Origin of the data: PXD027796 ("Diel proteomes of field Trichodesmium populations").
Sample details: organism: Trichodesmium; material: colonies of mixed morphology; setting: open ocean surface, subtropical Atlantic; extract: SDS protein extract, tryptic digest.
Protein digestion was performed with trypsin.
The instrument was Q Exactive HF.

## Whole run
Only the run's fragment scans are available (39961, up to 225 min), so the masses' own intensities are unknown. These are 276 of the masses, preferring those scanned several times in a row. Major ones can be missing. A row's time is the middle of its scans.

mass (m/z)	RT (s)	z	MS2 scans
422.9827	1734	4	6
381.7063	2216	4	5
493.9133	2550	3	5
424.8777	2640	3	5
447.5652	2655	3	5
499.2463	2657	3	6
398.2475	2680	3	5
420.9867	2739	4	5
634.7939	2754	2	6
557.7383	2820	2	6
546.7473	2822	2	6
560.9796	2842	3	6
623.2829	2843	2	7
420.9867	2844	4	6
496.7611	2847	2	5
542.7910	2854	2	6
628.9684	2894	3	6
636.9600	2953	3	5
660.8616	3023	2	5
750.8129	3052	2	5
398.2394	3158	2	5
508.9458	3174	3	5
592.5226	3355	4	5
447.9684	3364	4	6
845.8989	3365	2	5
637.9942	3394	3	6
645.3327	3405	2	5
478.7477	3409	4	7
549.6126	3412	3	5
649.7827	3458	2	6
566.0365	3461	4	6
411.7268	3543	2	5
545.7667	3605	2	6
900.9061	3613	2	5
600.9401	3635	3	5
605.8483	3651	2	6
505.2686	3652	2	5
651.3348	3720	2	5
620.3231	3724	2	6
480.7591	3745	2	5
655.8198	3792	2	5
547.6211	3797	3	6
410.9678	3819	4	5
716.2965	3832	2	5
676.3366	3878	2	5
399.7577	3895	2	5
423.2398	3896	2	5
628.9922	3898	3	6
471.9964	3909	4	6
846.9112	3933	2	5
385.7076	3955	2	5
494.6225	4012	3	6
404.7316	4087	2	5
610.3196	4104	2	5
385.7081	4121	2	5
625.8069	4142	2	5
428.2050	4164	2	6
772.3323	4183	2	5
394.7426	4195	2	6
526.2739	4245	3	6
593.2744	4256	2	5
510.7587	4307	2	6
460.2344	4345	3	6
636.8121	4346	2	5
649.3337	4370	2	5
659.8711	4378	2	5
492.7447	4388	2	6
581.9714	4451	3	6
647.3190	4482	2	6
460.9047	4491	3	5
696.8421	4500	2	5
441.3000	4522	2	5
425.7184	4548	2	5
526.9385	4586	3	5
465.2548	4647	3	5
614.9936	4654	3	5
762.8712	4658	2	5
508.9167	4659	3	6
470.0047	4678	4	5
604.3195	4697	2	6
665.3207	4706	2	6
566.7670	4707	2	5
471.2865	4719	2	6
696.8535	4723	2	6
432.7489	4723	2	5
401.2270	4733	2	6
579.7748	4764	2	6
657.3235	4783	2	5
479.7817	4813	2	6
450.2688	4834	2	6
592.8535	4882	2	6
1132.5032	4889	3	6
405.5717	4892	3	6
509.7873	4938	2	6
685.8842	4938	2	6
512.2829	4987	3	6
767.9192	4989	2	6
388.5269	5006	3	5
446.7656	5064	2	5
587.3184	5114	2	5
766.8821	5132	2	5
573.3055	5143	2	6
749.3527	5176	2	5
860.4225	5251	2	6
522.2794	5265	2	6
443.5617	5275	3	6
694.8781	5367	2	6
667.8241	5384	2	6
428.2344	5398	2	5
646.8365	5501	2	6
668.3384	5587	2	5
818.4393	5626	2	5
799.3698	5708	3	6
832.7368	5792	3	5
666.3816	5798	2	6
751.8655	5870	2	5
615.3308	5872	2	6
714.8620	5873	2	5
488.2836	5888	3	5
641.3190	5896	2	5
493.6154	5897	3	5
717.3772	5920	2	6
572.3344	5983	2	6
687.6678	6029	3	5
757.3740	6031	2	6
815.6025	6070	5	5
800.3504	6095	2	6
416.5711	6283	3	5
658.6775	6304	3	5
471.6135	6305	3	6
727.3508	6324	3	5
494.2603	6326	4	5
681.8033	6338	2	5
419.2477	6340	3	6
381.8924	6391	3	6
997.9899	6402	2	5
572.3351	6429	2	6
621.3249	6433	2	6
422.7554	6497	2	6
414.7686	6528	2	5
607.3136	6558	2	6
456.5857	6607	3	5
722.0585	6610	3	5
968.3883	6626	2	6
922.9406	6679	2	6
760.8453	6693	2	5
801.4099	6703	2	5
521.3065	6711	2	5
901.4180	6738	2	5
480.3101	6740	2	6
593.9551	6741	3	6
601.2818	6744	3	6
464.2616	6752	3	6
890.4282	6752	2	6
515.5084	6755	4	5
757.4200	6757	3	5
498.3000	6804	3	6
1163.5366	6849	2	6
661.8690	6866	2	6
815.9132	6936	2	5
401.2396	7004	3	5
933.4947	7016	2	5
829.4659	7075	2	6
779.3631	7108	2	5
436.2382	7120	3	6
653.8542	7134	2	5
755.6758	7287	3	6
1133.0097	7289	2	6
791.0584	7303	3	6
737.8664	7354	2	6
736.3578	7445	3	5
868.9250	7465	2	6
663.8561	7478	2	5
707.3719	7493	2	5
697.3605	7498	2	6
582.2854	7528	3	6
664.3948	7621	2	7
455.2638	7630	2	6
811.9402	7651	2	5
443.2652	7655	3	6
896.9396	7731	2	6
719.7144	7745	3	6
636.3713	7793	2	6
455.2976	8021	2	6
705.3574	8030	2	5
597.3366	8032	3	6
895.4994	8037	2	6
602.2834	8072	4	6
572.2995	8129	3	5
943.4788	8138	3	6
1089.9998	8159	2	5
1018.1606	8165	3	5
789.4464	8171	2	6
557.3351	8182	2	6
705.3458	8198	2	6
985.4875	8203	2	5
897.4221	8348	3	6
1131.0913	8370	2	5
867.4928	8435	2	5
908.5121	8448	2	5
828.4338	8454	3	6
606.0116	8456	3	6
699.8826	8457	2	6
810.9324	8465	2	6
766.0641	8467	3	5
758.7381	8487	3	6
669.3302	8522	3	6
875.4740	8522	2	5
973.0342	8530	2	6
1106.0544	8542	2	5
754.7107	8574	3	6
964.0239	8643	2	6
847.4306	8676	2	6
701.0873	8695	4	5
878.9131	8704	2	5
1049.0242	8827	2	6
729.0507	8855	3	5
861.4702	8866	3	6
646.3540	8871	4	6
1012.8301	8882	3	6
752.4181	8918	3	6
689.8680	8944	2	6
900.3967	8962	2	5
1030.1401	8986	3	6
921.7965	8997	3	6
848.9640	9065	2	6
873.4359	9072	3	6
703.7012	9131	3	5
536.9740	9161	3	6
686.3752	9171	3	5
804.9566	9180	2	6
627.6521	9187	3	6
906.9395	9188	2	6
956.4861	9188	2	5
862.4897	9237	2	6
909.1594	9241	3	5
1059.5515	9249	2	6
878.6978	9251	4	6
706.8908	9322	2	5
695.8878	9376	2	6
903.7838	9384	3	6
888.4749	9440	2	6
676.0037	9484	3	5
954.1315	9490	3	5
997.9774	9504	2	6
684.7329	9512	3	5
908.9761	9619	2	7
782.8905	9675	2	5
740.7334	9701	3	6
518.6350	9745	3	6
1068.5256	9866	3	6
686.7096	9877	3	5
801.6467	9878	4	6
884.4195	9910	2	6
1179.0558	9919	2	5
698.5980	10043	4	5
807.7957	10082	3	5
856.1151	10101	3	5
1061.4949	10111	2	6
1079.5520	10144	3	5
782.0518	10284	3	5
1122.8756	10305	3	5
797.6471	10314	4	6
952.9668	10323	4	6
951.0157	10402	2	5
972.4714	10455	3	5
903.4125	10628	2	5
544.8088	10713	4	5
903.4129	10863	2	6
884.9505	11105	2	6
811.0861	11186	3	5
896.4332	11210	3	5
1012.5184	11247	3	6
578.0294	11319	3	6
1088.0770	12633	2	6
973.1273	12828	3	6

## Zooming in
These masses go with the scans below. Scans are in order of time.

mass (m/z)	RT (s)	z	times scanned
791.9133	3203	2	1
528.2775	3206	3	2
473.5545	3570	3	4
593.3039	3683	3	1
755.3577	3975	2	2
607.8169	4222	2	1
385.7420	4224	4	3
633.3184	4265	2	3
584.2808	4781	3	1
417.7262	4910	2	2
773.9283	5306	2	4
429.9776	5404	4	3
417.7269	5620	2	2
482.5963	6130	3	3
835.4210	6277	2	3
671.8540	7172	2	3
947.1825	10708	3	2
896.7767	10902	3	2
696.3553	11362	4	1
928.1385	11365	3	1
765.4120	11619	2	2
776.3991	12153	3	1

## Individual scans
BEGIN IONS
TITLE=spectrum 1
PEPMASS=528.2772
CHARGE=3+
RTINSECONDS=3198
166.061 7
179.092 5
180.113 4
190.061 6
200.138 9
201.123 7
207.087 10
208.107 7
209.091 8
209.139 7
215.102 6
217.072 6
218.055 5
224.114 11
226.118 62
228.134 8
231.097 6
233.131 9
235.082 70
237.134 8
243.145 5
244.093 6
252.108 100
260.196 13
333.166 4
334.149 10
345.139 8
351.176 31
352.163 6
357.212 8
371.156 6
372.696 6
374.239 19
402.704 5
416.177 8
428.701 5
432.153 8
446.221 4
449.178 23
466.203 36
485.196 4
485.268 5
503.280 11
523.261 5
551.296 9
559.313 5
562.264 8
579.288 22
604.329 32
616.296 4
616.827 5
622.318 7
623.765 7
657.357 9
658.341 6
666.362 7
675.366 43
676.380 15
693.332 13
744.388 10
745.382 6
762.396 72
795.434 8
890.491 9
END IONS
Sequence: NHVDINKSATENLK
How sure: 99%
Other possibilities: none close
Fragment assignments: y2 +LK = 260.196; y3 +N = 374.239; y4 +E = 503.280; y5 +T = 604.329; y6 +A = 675.366; y7 +S = 762.396; y8 +K = 890.491; y10++ +IN = 559.313; y11++ +D = 616.827; y12++ +V = 666.362; b2 +NH = 252.108; b3 +V = 351.176; b4 +D = 466.203; b5 +I = 579.288; b6 +N = 693.332; y3-NH3 = 357.212; y4-H2O = 485.268; y6-H2O = 657.357; y6-NH3 = 658.341; y7-H2O = 744.388; y7-H2O++ = 372.696; b2-NH3 = 235.082; b3-H2O = 333.166; b3-NH3 = 334.149; b4-NH3 = 449.178; b5-NH3 = 562.264; b7-NH3++ = 402.704; b8-NH3++ = 446.221; a2 = 224.114; a5 = 551.296; internal IN-CO = 200.138; internal HV-CO = 209.139; internal VD = 215.102; internal IN = 228.134; internal TE = 231.097; internal HV = 237.134; internal NK = 243.145; internal EN = 244.093; internal TEN = 345.139; internal HVD = 352.163; internal ATEN = 416.177

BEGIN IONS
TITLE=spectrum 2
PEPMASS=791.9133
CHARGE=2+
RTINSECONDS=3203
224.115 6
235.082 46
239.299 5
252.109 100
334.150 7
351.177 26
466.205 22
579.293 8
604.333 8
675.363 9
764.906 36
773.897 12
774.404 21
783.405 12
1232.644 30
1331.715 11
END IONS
Same neutral mass as scan 1, at another charge and at about the same time. The peaks in common include that scan's b2, b3, b4, b5, y5 and y6.
Sequence: NHVDINKSATENLK
How sure: 90%
Other possibilities: none close
Fragment assignments: y5 = 604.333; y6 +A = 675.363; y11 = 1232.644; y12 +V = 1331.715; b2 +NH = 252.109; b3 +V = 351.177; b4 +D = 466.205; b5 +I = 579.293; b2-NH3 = 235.082; b3-NH3 = 334.150; a2 = 224.115; parent-NH3++ = 783.405

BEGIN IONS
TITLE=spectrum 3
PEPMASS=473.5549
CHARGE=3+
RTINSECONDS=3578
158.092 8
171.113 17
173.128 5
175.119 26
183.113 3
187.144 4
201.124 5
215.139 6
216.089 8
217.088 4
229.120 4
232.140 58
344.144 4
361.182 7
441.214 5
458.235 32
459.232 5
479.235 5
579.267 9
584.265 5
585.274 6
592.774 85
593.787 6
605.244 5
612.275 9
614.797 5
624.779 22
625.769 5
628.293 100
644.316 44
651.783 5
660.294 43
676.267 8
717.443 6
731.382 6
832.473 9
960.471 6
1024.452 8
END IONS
Sequence: VAGM(+15.99)ERDWPEGR
How sure: 99%
Other possibilities: none close
Fragment assignments: y1 +R = 175.119; y2 +G = 232.140; y3 +E = 361.182; y4 +P = 458.235; y5 +W = 644.316; y10++ = 624.779; y11++ +A = 660.294; b2 +VA = 171.113; y1-NH3 = 158.092; y4-NH3 = 441.214; y10-CH4SO++ = 592.774; y11-CH4SO++ = 628.293; y11-NH3++ = 651.783

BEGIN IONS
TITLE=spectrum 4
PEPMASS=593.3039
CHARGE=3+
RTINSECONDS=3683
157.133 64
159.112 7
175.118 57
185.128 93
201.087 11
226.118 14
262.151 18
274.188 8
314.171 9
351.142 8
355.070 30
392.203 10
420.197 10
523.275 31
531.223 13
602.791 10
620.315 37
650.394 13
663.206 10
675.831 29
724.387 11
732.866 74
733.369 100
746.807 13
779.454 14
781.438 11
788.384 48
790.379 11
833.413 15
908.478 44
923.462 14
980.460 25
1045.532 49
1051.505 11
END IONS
Sequence: IAEPQGHHEEFSIKR
How sure: 99%
Other possibilities: none close
Fragment assignments: y1 +R = 175.118; y5 = 650.394; y6 +E = 779.454; y7 +E = 908.478; y8 +H = 1045.532; y8++ = 523.275; y10++ +GH = 620.315; y12++ +PQ = 732.866; b2 +IA = 185.128; b3 +E = 314.171; b7 = 733.369; y11-NH3++ = 675.831; y13-H2O++ = 788.384; a2 = 157.133; internal AE = 201.087; internal PQ = 226.118; internal PQGH = 420.197

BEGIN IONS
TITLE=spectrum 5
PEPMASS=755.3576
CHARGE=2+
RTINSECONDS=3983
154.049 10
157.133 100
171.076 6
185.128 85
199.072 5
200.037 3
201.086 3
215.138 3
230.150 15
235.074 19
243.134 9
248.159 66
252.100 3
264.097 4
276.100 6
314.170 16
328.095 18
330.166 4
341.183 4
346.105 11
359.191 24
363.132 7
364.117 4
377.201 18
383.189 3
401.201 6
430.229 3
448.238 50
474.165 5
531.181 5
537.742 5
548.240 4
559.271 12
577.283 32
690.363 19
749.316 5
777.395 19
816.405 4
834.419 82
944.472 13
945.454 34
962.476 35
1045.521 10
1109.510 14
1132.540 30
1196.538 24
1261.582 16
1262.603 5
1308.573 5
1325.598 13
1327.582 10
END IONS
Sequence: AIESM(+15.99)QSSLEAEAK
How sure: 85%
Other possibilities: none close
Fragment assignments: y8 = 834.419; y9 +Q = 962.476; y10 +M(+15.99) = 1109.510; y11 +S = 1196.538; b2 +AI = 185.128; b3 +E = 314.170; b4 +S = 401.201; b5 +M(+15.99) = 548.240; y3-NH3 = 330.166; y8-H2O = 816.405; y9-H2O = 944.472; y9-NH3 = 945.454; y11-CH4SO = 1132.540; y12-CH4SO = 1261.582; b4-H2O = 383.189; a2 = 157.133; internal EA = 201.086; internal IE-CO = 215.138; internal SM(+15.99) = 235.074; internal IE = 243.134; internal M(+15.99)Q = 276.100; internal ESM(+15.99)-H2O = 346.105; internal SM(+15.99)Q = 363.132; internal ESM(+15.99) = 364.117

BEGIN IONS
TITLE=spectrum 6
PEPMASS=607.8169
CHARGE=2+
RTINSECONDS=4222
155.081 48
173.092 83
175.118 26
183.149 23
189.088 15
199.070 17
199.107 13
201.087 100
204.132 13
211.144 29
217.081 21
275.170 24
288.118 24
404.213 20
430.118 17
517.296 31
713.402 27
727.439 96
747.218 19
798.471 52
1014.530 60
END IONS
Sequence: AESEAPIIEAGK
How sure: 99%
Other possibilities: none close
Fragment assignments: y2 +GK = 204.132; y3 +A = 275.170; y4 +E = 404.213; y5 +I = 517.296; y7 +PI = 727.439; y8 +A = 798.471; y10 +SE = 1014.530; b2 +AE = 201.087; b3 +S = 288.118; a2 = 173.092; internal PI-CO = 183.149; internal ES-CO = 189.088; internal ES-H2O = 199.070; internal PI = 211.144; internal ES = 217.081

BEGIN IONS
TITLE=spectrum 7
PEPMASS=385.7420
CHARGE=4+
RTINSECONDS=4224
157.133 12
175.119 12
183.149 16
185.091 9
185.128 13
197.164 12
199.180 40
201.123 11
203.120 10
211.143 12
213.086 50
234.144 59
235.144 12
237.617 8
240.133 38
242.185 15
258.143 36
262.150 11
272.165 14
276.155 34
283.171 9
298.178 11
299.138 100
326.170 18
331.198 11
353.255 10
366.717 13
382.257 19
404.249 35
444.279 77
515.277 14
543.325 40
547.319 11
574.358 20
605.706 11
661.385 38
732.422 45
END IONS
Sequence: KLKPDLIASGIKEK
How sure: 90%
Other possibilities: none close
Fragment assignments: y2 +EK = 276.155; y3 +K = 404.249; y5 +GI = 574.358; y6 +S = 661.385; y6++ = 331.198; y7 +A = 732.422; y7++ = 366.717; b2 +KL = 242.185; y2-H2O = 258.143; b3-NH3 = 353.255; b5-NH3++ = 283.171; internal PDL = 326.170

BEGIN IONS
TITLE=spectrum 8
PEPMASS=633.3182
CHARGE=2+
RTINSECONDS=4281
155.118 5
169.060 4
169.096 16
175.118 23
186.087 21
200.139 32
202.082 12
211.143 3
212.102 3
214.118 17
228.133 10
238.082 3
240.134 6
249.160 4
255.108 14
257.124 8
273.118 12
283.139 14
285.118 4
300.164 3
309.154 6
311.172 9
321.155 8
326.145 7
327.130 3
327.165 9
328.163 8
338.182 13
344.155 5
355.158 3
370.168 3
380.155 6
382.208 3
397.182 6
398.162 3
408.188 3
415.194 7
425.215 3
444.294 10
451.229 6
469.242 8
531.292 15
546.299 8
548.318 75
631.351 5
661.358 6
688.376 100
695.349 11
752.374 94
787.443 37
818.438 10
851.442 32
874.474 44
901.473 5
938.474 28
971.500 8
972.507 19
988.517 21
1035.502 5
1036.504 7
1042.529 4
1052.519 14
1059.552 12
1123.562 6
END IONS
Sequence: AAANSVGM(+15.99)PLYR
How sure: 99%
Other possibilities: none close
Fragment assignments: y1 +R = 175.118; y2 +Y = 338.182; y4 +PL = 548.318; y5 +M(+15.99) = 695.349; y6 +G = 752.374; y7 +V = 851.442; y8 +S = 938.474; y9 +N = 1052.519; y10 +A = 1123.562; b3 +AAA = 214.118; b4 +N = 328.163; b5 +S = 415.194; y2-NH3 = 321.155; y4-NH3 = 531.292; y5-CH4SO = 631.351; y6-CH4SO = 688.376; y7-CH4SO = 787.443; y8-CH4SO = 874.474; y9-CH4SO = 988.517; y10-CH4SO = 1059.552; b5-H2O = 397.182; b5-NH3 = 398.162; a4 = 300.164; internal AN = 186.087; internal NS = 202.082; internal PL = 211.143; internal ANS-H2O = 255.108; internal AAN = 257.124; internal ANS = 273.118; internal AANS = 344.155

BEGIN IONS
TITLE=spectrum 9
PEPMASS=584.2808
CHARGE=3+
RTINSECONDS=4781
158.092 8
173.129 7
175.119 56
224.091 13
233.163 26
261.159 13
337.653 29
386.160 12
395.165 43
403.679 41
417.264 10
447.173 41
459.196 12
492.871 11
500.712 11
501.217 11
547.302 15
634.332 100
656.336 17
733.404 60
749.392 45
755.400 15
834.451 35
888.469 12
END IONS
Sequence: HGDHLNDQTVSLC(+57.02)VR
How sure: 99%
Other possibilities: none close
Fragment assignments: y1 +R = 175.119; y4 +LC(+57.02)V = 547.302; y5 +S = 634.332; y6 +V = 733.404; y7 +T = 834.451; b4 = 447.173; b4++ = 224.091; b6++ +LN = 337.653; b7++ +D = 395.165; b8++ +Q = 459.196; y1-NH3 = 158.092; b7-H2O++ = 386.160; b9-H2O++ = 500.712; b9-H2O++ isotope = 501.217

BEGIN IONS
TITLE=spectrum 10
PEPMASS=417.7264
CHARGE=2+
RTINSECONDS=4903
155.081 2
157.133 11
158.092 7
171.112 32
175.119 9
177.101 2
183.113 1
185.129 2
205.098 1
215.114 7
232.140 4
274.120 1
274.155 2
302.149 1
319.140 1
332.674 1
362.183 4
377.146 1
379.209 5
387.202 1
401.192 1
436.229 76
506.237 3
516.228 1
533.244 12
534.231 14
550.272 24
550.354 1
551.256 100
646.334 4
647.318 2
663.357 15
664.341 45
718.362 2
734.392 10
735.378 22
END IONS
Sequence: VALDGGFR
How sure: 98%
Other possibilities: none close
Fragment assignments: y1 +R = 175.119; y3 +GF = 379.209; y4 +G = 436.229; y5 +D = 551.256; y6 +L = 664.341; y6++ = 332.674; y7 +A = 735.378; b2 +VA = 171.112; y1-NH3 = 158.092; y3-NH3 = 362.183; y5-H2O = 533.244; y5-NH3 = 534.231; y6-H2O = 646.334; y6-NH3 = 647.318; internal AL-CO = 157.133; internal GF-CO = 177.101; internal AL = 185.129; internal GF = 205.098; internal DGGF = 377.146

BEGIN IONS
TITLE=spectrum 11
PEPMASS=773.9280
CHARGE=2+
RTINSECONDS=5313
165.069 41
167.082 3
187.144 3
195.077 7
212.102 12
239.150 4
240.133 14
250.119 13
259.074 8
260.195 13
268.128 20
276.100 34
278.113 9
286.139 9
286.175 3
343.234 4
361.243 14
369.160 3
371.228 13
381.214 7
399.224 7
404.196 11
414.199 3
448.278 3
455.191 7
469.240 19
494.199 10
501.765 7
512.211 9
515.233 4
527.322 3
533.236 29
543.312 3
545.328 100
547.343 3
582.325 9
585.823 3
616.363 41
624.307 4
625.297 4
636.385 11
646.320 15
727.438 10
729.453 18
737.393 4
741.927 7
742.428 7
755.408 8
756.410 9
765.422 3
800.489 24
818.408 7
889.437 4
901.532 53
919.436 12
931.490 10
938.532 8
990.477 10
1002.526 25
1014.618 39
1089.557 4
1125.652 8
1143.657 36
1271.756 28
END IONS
Sequence: M(+15.99)QKEITALAPSTIK
How sure: 50%
Other possibilities: M(+15.99)QKEITALAPSTLK (50%)
Mass alone cannot separate the I and L versions.
Fragment assignments for the first candidate: y2 +IK = 260.195; y3 +T = 361.243; y4 +S = 448.278; y5 +P = 545.328; y6 +A = 616.363; y7 +L = 729.453; y8 +A = 800.489; y9 +T = 901.532; y10 +I = 1014.618; y11 +E = 1143.657; y12 +K = 1271.756; y12++ = 636.385; b2 +M(+15.99)Q = 276.100; b3 +K = 404.196; b4 +E = 533.236; b5 +I = 646.320; b7 +TA = 818.408; b8 +L = 931.490; b9 +A = 1002.526; b9++ = 501.765; y3-H2O = 343.234; y5-H2O = 527.322; y11-H2O = 1125.652; b2-CH4SO = 212.102; b2-NH3 = 259.074; b4-CH4SO = 469.240; b4-H2O = 515.233; b5-CH4SO = 582.325; b9-CH4SO = 938.532; parent-CH4SO++ = 741.927; parent-NH3++ = 765.422; internal PST-H2O = 268.128; internal PST = 286.139; internal ITA = 286.175; internal KEI = 371.228; internal PSTI = 399.224; parent-CH4SO++ isotope = 742.428

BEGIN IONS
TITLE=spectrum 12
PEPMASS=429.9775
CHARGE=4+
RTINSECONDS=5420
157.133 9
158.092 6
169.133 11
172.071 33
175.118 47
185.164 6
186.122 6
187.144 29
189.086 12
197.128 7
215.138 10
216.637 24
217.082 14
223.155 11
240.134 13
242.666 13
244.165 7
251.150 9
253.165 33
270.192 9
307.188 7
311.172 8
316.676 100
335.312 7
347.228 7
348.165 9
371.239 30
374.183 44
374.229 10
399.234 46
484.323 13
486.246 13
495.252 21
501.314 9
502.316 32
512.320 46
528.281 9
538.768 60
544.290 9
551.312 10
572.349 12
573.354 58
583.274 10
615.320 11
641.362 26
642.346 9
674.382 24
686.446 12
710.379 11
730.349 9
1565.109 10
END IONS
Sequence: not identified

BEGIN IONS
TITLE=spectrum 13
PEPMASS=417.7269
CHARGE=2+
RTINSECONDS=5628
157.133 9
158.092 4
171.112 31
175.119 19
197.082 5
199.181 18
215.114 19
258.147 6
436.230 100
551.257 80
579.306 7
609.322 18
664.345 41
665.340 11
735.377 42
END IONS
Same precursor as scan 10, but 12 min later. Recurring here: scan 10's b2, y1, y4, y5, y6 and y7.
Sequence: VALDGGFR
How sure: 98%
Other possibilities: none close
Fragment assignments: y1 +R = 175.119; y4 +GGF = 436.230; y5 +D = 551.257; y6 +L = 664.345; y7 +A = 735.377; b2 +VA = 171.112; y1-NH3 = 158.092

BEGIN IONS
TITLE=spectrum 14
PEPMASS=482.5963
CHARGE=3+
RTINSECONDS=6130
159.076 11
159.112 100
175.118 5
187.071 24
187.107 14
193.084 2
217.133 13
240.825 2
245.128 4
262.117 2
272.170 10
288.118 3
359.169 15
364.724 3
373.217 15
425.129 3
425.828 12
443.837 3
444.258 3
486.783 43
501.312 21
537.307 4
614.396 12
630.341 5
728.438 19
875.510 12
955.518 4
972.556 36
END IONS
Sequence: SVGETPFNLKTPR
How sure: 99%
Other possibilities: none close
Fragment assignments: y1 +R = 175.118; y2 +P = 272.170; y3 +T = 373.217; y4 +K = 501.312; y5 +L = 614.396; y6 +N = 728.438; y6++ = 364.724; y7 +F = 875.510; y8 +P = 972.556; y8++ = 486.783; y9++ +T = 537.307; y11++ +GE = 630.341; b2 +SV = 187.107; y8-NH3 = 955.518; a2 = 159.112; internal GE-CO = 159.076; internal GE = 187.071; internal PF-CO = 217.133; internal PF = 245.128; internal FN = 262.117; internal GET = 288.118; internal PFN = 359.169

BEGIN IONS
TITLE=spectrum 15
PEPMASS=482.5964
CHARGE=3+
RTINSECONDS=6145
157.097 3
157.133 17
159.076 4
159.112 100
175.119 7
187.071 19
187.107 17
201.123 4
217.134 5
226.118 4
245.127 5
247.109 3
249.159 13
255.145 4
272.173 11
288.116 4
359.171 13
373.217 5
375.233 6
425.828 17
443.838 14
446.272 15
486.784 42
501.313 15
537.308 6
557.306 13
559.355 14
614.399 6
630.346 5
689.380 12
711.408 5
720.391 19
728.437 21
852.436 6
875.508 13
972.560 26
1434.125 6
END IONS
Same precursor as scan 14 and at about the same time. Shared peaks include scan 14's y4, y5, y6, y7, y8, y8++, y9++ and y11++.
Sequence: SVGETPFNLKTPR
How sure: 99%
Other possibilities: none close
Fragment assignments: y1 +R = 175.119; y2 +P = 272.173; y3 +T = 373.217; y4 +K = 501.313; y5 +L = 614.399; y6 +N = 728.437; y7 +F = 875.508; y8 +P = 972.560; y8++ = 486.784; y9++ +T = 537.308; y11++ +GE = 630.346; b2 +SV = 187.107; y2-NH3 = 255.145; y6-NH3 = 711.408; b3-H2O = 226.118; a2 = 159.112; internal VG = 157.097; internal GE-CO = 159.076; internal GE = 187.071; internal PF-CO = 217.134; internal PF = 245.127; internal GET = 288.116; internal PFN = 359.171

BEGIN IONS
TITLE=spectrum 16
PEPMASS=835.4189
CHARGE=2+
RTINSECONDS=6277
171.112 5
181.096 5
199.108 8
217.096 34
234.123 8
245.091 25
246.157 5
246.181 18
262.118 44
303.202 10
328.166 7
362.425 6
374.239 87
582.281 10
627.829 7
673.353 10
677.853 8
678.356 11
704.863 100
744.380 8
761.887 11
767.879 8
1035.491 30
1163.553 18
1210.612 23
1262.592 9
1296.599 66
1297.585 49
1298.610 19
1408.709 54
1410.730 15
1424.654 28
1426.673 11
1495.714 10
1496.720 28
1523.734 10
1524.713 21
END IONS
Sequence: FNPTFYRAP(+15.99)ADAGVK
How sure: 70%
Other possibilities: none close
Fragment assignments: y2 +VK = 246.181; y3 +G = 303.202; y4 +A = 374.239; y7 +P(+15.99)AD = 673.353; y8 +A = 744.380; y11 +FYR = 1210.612; y13 +PT = 1408.709; y13++ = 704.863; y14++ +N = 761.887; b2 +FN = 262.118; b11 = 1296.599; b13 +AG = 1424.654; b14 +V = 1523.734; b2-NH3 = 245.091; b10-H2O = 1163.553; b10-H2O++ = 582.281; a2 = 234.123; internal PT-CO = 171.112; internal PT-H2O = 181.096; internal PT = 199.108

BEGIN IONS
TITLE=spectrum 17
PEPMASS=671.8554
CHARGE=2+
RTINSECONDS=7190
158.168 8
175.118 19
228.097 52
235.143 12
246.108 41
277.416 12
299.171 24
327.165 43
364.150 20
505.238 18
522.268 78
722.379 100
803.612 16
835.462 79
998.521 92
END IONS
Sequence: SGTVYITVPYSR
How sure: 99%
Other possibilities: none close
Fragment assignments: y1 +R = 175.118; y4 +PYS = 522.268; y7 +ITV = 835.462; y8 +Y = 998.521; b3 +SGT = 246.108; b7 = 722.379; y4-NH3 = 505.238; b3-H2O = 228.097; b4-H2O = 327.165

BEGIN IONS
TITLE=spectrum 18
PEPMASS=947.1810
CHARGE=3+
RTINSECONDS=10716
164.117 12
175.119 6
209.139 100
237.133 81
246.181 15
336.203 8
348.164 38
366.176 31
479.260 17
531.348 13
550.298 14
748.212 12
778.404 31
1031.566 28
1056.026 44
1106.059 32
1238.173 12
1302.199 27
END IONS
Sequence: HVEIALDHRPNIIIDDGSDVVATLVK
How sure: 90%
Other possibilities: none close
Fragment assignments: y2 +VK = 246.181; y5 +ATL = 531.348; y19++ = 1031.566; y24++ = 1302.199; b2 +HV = 237.133; b3 +E = 366.176; b4 +I = 479.260; b5 +A = 550.298; b7 +LD = 778.404; b19++ = 1056.026; b3-H2O = 348.164; a2 = 209.139

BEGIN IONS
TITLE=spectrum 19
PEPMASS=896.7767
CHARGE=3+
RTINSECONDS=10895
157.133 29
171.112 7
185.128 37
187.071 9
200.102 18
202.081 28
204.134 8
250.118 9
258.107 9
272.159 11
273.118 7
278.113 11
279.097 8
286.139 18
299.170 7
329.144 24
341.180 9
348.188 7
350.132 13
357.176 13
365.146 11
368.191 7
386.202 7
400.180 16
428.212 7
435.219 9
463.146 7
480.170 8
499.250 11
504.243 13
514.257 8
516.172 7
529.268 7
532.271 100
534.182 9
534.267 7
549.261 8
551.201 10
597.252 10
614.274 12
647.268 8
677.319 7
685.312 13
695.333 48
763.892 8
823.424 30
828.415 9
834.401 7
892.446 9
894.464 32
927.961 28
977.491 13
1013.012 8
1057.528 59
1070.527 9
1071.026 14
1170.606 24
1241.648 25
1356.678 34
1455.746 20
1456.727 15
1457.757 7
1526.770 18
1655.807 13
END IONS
Sequence: LASNYDAVAQEAVDAIYAKYPSGSGK
How sure: 99%
Other possibilities: none close
Fragment assignments: y2 +GK = 204.134; y4 +GS = 348.188; y5 +S = 435.219; y6 +P = 532.271; y7 +Y = 695.333; y8 +K = 823.424; y9 +A = 894.464; y10 +Y = 1057.528; y10++ = 529.268; y11 +I = 1170.606; y12 +A = 1241.648; y13 +D = 1356.678; y14 +V = 1455.746; y15 +A = 1526.770; y15++ = 763.892; y16 +E = 1655.807; y16++ = 828.415; y17++ +Q = 892.446; y18++ +A = 927.961; y19++ +V = 977.491; y20++ +A = 1013.012; y21++ +D = 1070.527; b2 +LA = 185.128; b3 +S = 272.159; b4 +N = 386.202; b5 +Y = 549.261; b8 +DAV = 834.401; y6-H2O = 514.257; y7-H2O = 677.319; b4-H2O = 368.191; b6-NH3 = 647.268; a2 = 157.133; internal AV = 171.112; internal DA = 187.071; internal AQ = 200.102; internal SN = 202.081; internal NY-CO = 250.118; internal QE = 258.107; internal ASN = 273.118; internal NY = 278.113; internal YD = 279.097; internal DAV = 286.139; internal VAQ = 299.170; internal AQE = 329.144; internal YDA = 350.132; internal DAVA = 357.176; internal SNY = 365.146; internal AQEA = 400.180; internal VAQE = 428.212; internal SNYD = 480.170; y21++ isotope = 1071.026

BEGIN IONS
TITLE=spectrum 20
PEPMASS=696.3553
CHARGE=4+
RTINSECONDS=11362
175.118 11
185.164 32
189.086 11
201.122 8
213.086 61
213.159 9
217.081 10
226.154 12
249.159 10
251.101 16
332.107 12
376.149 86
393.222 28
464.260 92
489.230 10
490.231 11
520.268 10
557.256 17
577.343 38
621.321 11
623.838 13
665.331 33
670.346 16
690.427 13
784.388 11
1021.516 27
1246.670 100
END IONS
Sequence: DYKLTYYTPDYIPKDTDLLAAFR
How sure: 90%
Other possibilities: none close
Fragment assignments: y1 +R = 175.118; y3 +AF = 393.222; y4 +A = 464.260; y5 +L = 577.343; y6 +L = 690.427; y9 +DTD = 1021.516; y11 +PK = 1246.670; y11++ = 623.838; b4 = 520.268; b5 +T = 621.321; b6 +Y = 784.388; a2 = 251.101; internal DT-CO = 189.086; internal PD = 213.086; internal DT = 217.081; internal PK = 226.154; internal DTD = 332.107; internal PDY = 376.149; internal PDYI = 489.230; internal PKDTD = 557.256

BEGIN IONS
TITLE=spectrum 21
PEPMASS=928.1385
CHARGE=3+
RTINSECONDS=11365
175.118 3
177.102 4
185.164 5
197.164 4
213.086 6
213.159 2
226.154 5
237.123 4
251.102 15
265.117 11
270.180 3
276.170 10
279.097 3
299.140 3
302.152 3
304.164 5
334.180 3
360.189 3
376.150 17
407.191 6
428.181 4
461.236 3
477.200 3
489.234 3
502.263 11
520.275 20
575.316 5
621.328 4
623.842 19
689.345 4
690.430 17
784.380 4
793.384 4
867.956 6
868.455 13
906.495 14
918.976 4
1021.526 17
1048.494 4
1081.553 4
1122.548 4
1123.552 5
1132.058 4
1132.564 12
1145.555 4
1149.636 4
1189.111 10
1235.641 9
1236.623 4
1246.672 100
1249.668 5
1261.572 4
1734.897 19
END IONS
The same neutral mass as scan 20, in a different charge state and at about the same time. Recurring here: that scan's b4, b5, b6, y1, y6, y9, y11 and y11++.
Sequence: DYKLTYYTPDYIPKDTDLLAAFR
How sure: 99%
Other possibilities: none close
Fragment assignments: y1 +R = 175.118; y6 = 690.430; y8 +TD = 906.495; y9 +D = 1021.526; y10 +K = 1149.636; y10++ = 575.316; y11 +P = 1246.672; y11++ = 623.842; y15 = 1734.897; y15++ = 867.956; y18++ +YYT = 1081.553; y19++ +T = 1132.058; b2 +DY = 279.097; b3 +K = 407.191; b4 +L = 520.275; b5 +T = 621.328; b6 +Y = 784.380; b8 +YT = 1048.494; b9 +P = 1145.555; y19-NH3++ = 1123.552; b4-H2O = 502.263; a2 = 251.102; internal PD = 213.086; internal PK = 226.154; internal TY-CO = 237.123; internal TY = 265.117; internal PDY = 376.150; internal TYY = 428.181; internal YTPD = 477.200; internal PDYI = 489.234

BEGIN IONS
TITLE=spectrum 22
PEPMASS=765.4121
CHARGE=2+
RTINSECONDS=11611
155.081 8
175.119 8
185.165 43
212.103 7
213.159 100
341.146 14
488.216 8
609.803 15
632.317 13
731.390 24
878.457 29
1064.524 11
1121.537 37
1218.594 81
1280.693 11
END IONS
Sequence: VLVPGGEFVFFYR
How sure: 99%
Other possibilities: none close
Fragment assignments: y1 +R = 175.119; y4 +FFY = 632.317; y5 +V = 731.390; y6 +F = 878.457; y8 +GE = 1064.524; y9 +G = 1121.537; y10 +P = 1218.594; y10++ = 609.803; b2 +VL = 213.159; a2 = 185.165; internal PG = 155.081; internal PGG = 212.103; internal PGGE = 341.146; internal PGGEF = 488.216

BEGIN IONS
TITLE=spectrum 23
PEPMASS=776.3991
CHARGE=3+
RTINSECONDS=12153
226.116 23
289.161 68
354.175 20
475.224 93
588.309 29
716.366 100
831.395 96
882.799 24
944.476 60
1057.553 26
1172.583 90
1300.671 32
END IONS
Sequence: ENKNLADEIKDLLDQLGEGGR
How sure: 90%
Other possibilities: none close
Fragment assignments: y3 +GGR = 289.161; y5 +GE = 475.224; y6 +L = 588.309; y7 +Q = 716.366; y8 +D = 831.395; y9 +L = 944.476; y10 +L = 1057.553; y11 +D = 1172.583; y12 +K = 1300.671; b3-H2O = 354.175

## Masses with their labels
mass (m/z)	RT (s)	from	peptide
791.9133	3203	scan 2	NHVDINKSATENLK
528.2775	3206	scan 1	NHVDINKSATENLK
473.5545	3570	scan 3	VAGM(+15.99)ERDWPEGR
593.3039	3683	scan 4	IAEPQGHHEEFSIKR
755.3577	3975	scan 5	AIESM(+15.99)QSSLEAEAK
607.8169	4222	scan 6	AESEAPIIEAGK
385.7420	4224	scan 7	KLKPDLIASGIKEK
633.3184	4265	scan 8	AAANSVGM(+15.99)PLYR
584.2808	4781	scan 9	HGDHLNDQTVSLC(+57.02)VR
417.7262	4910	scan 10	VALDGGFR
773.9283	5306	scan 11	M(+15.99)QKEITALAPSTIK (I or L uncertain)
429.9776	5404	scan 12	unassigned
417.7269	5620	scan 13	VALDGGFR
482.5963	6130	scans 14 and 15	SVGETPFNLKTPR
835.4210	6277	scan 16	FNPTFYRAP(+15.99)ADAGVK (uncertain)
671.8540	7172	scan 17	SGTVYITVPYSR
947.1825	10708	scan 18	HVEIALDHRPNIIIDDGSDVVATLVK
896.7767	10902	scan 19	LASNYDAVAQEAVDAIYAKYPSGSGK
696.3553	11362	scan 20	DYKLTYYTPDYIPKDTDLLAAFR
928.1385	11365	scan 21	DYKLTYYTPDYIPKDTDLLAAFR
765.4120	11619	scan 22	VLVPGGEFVFFYR
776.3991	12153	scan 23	ENKNLADEIKDLLDQLGEGGR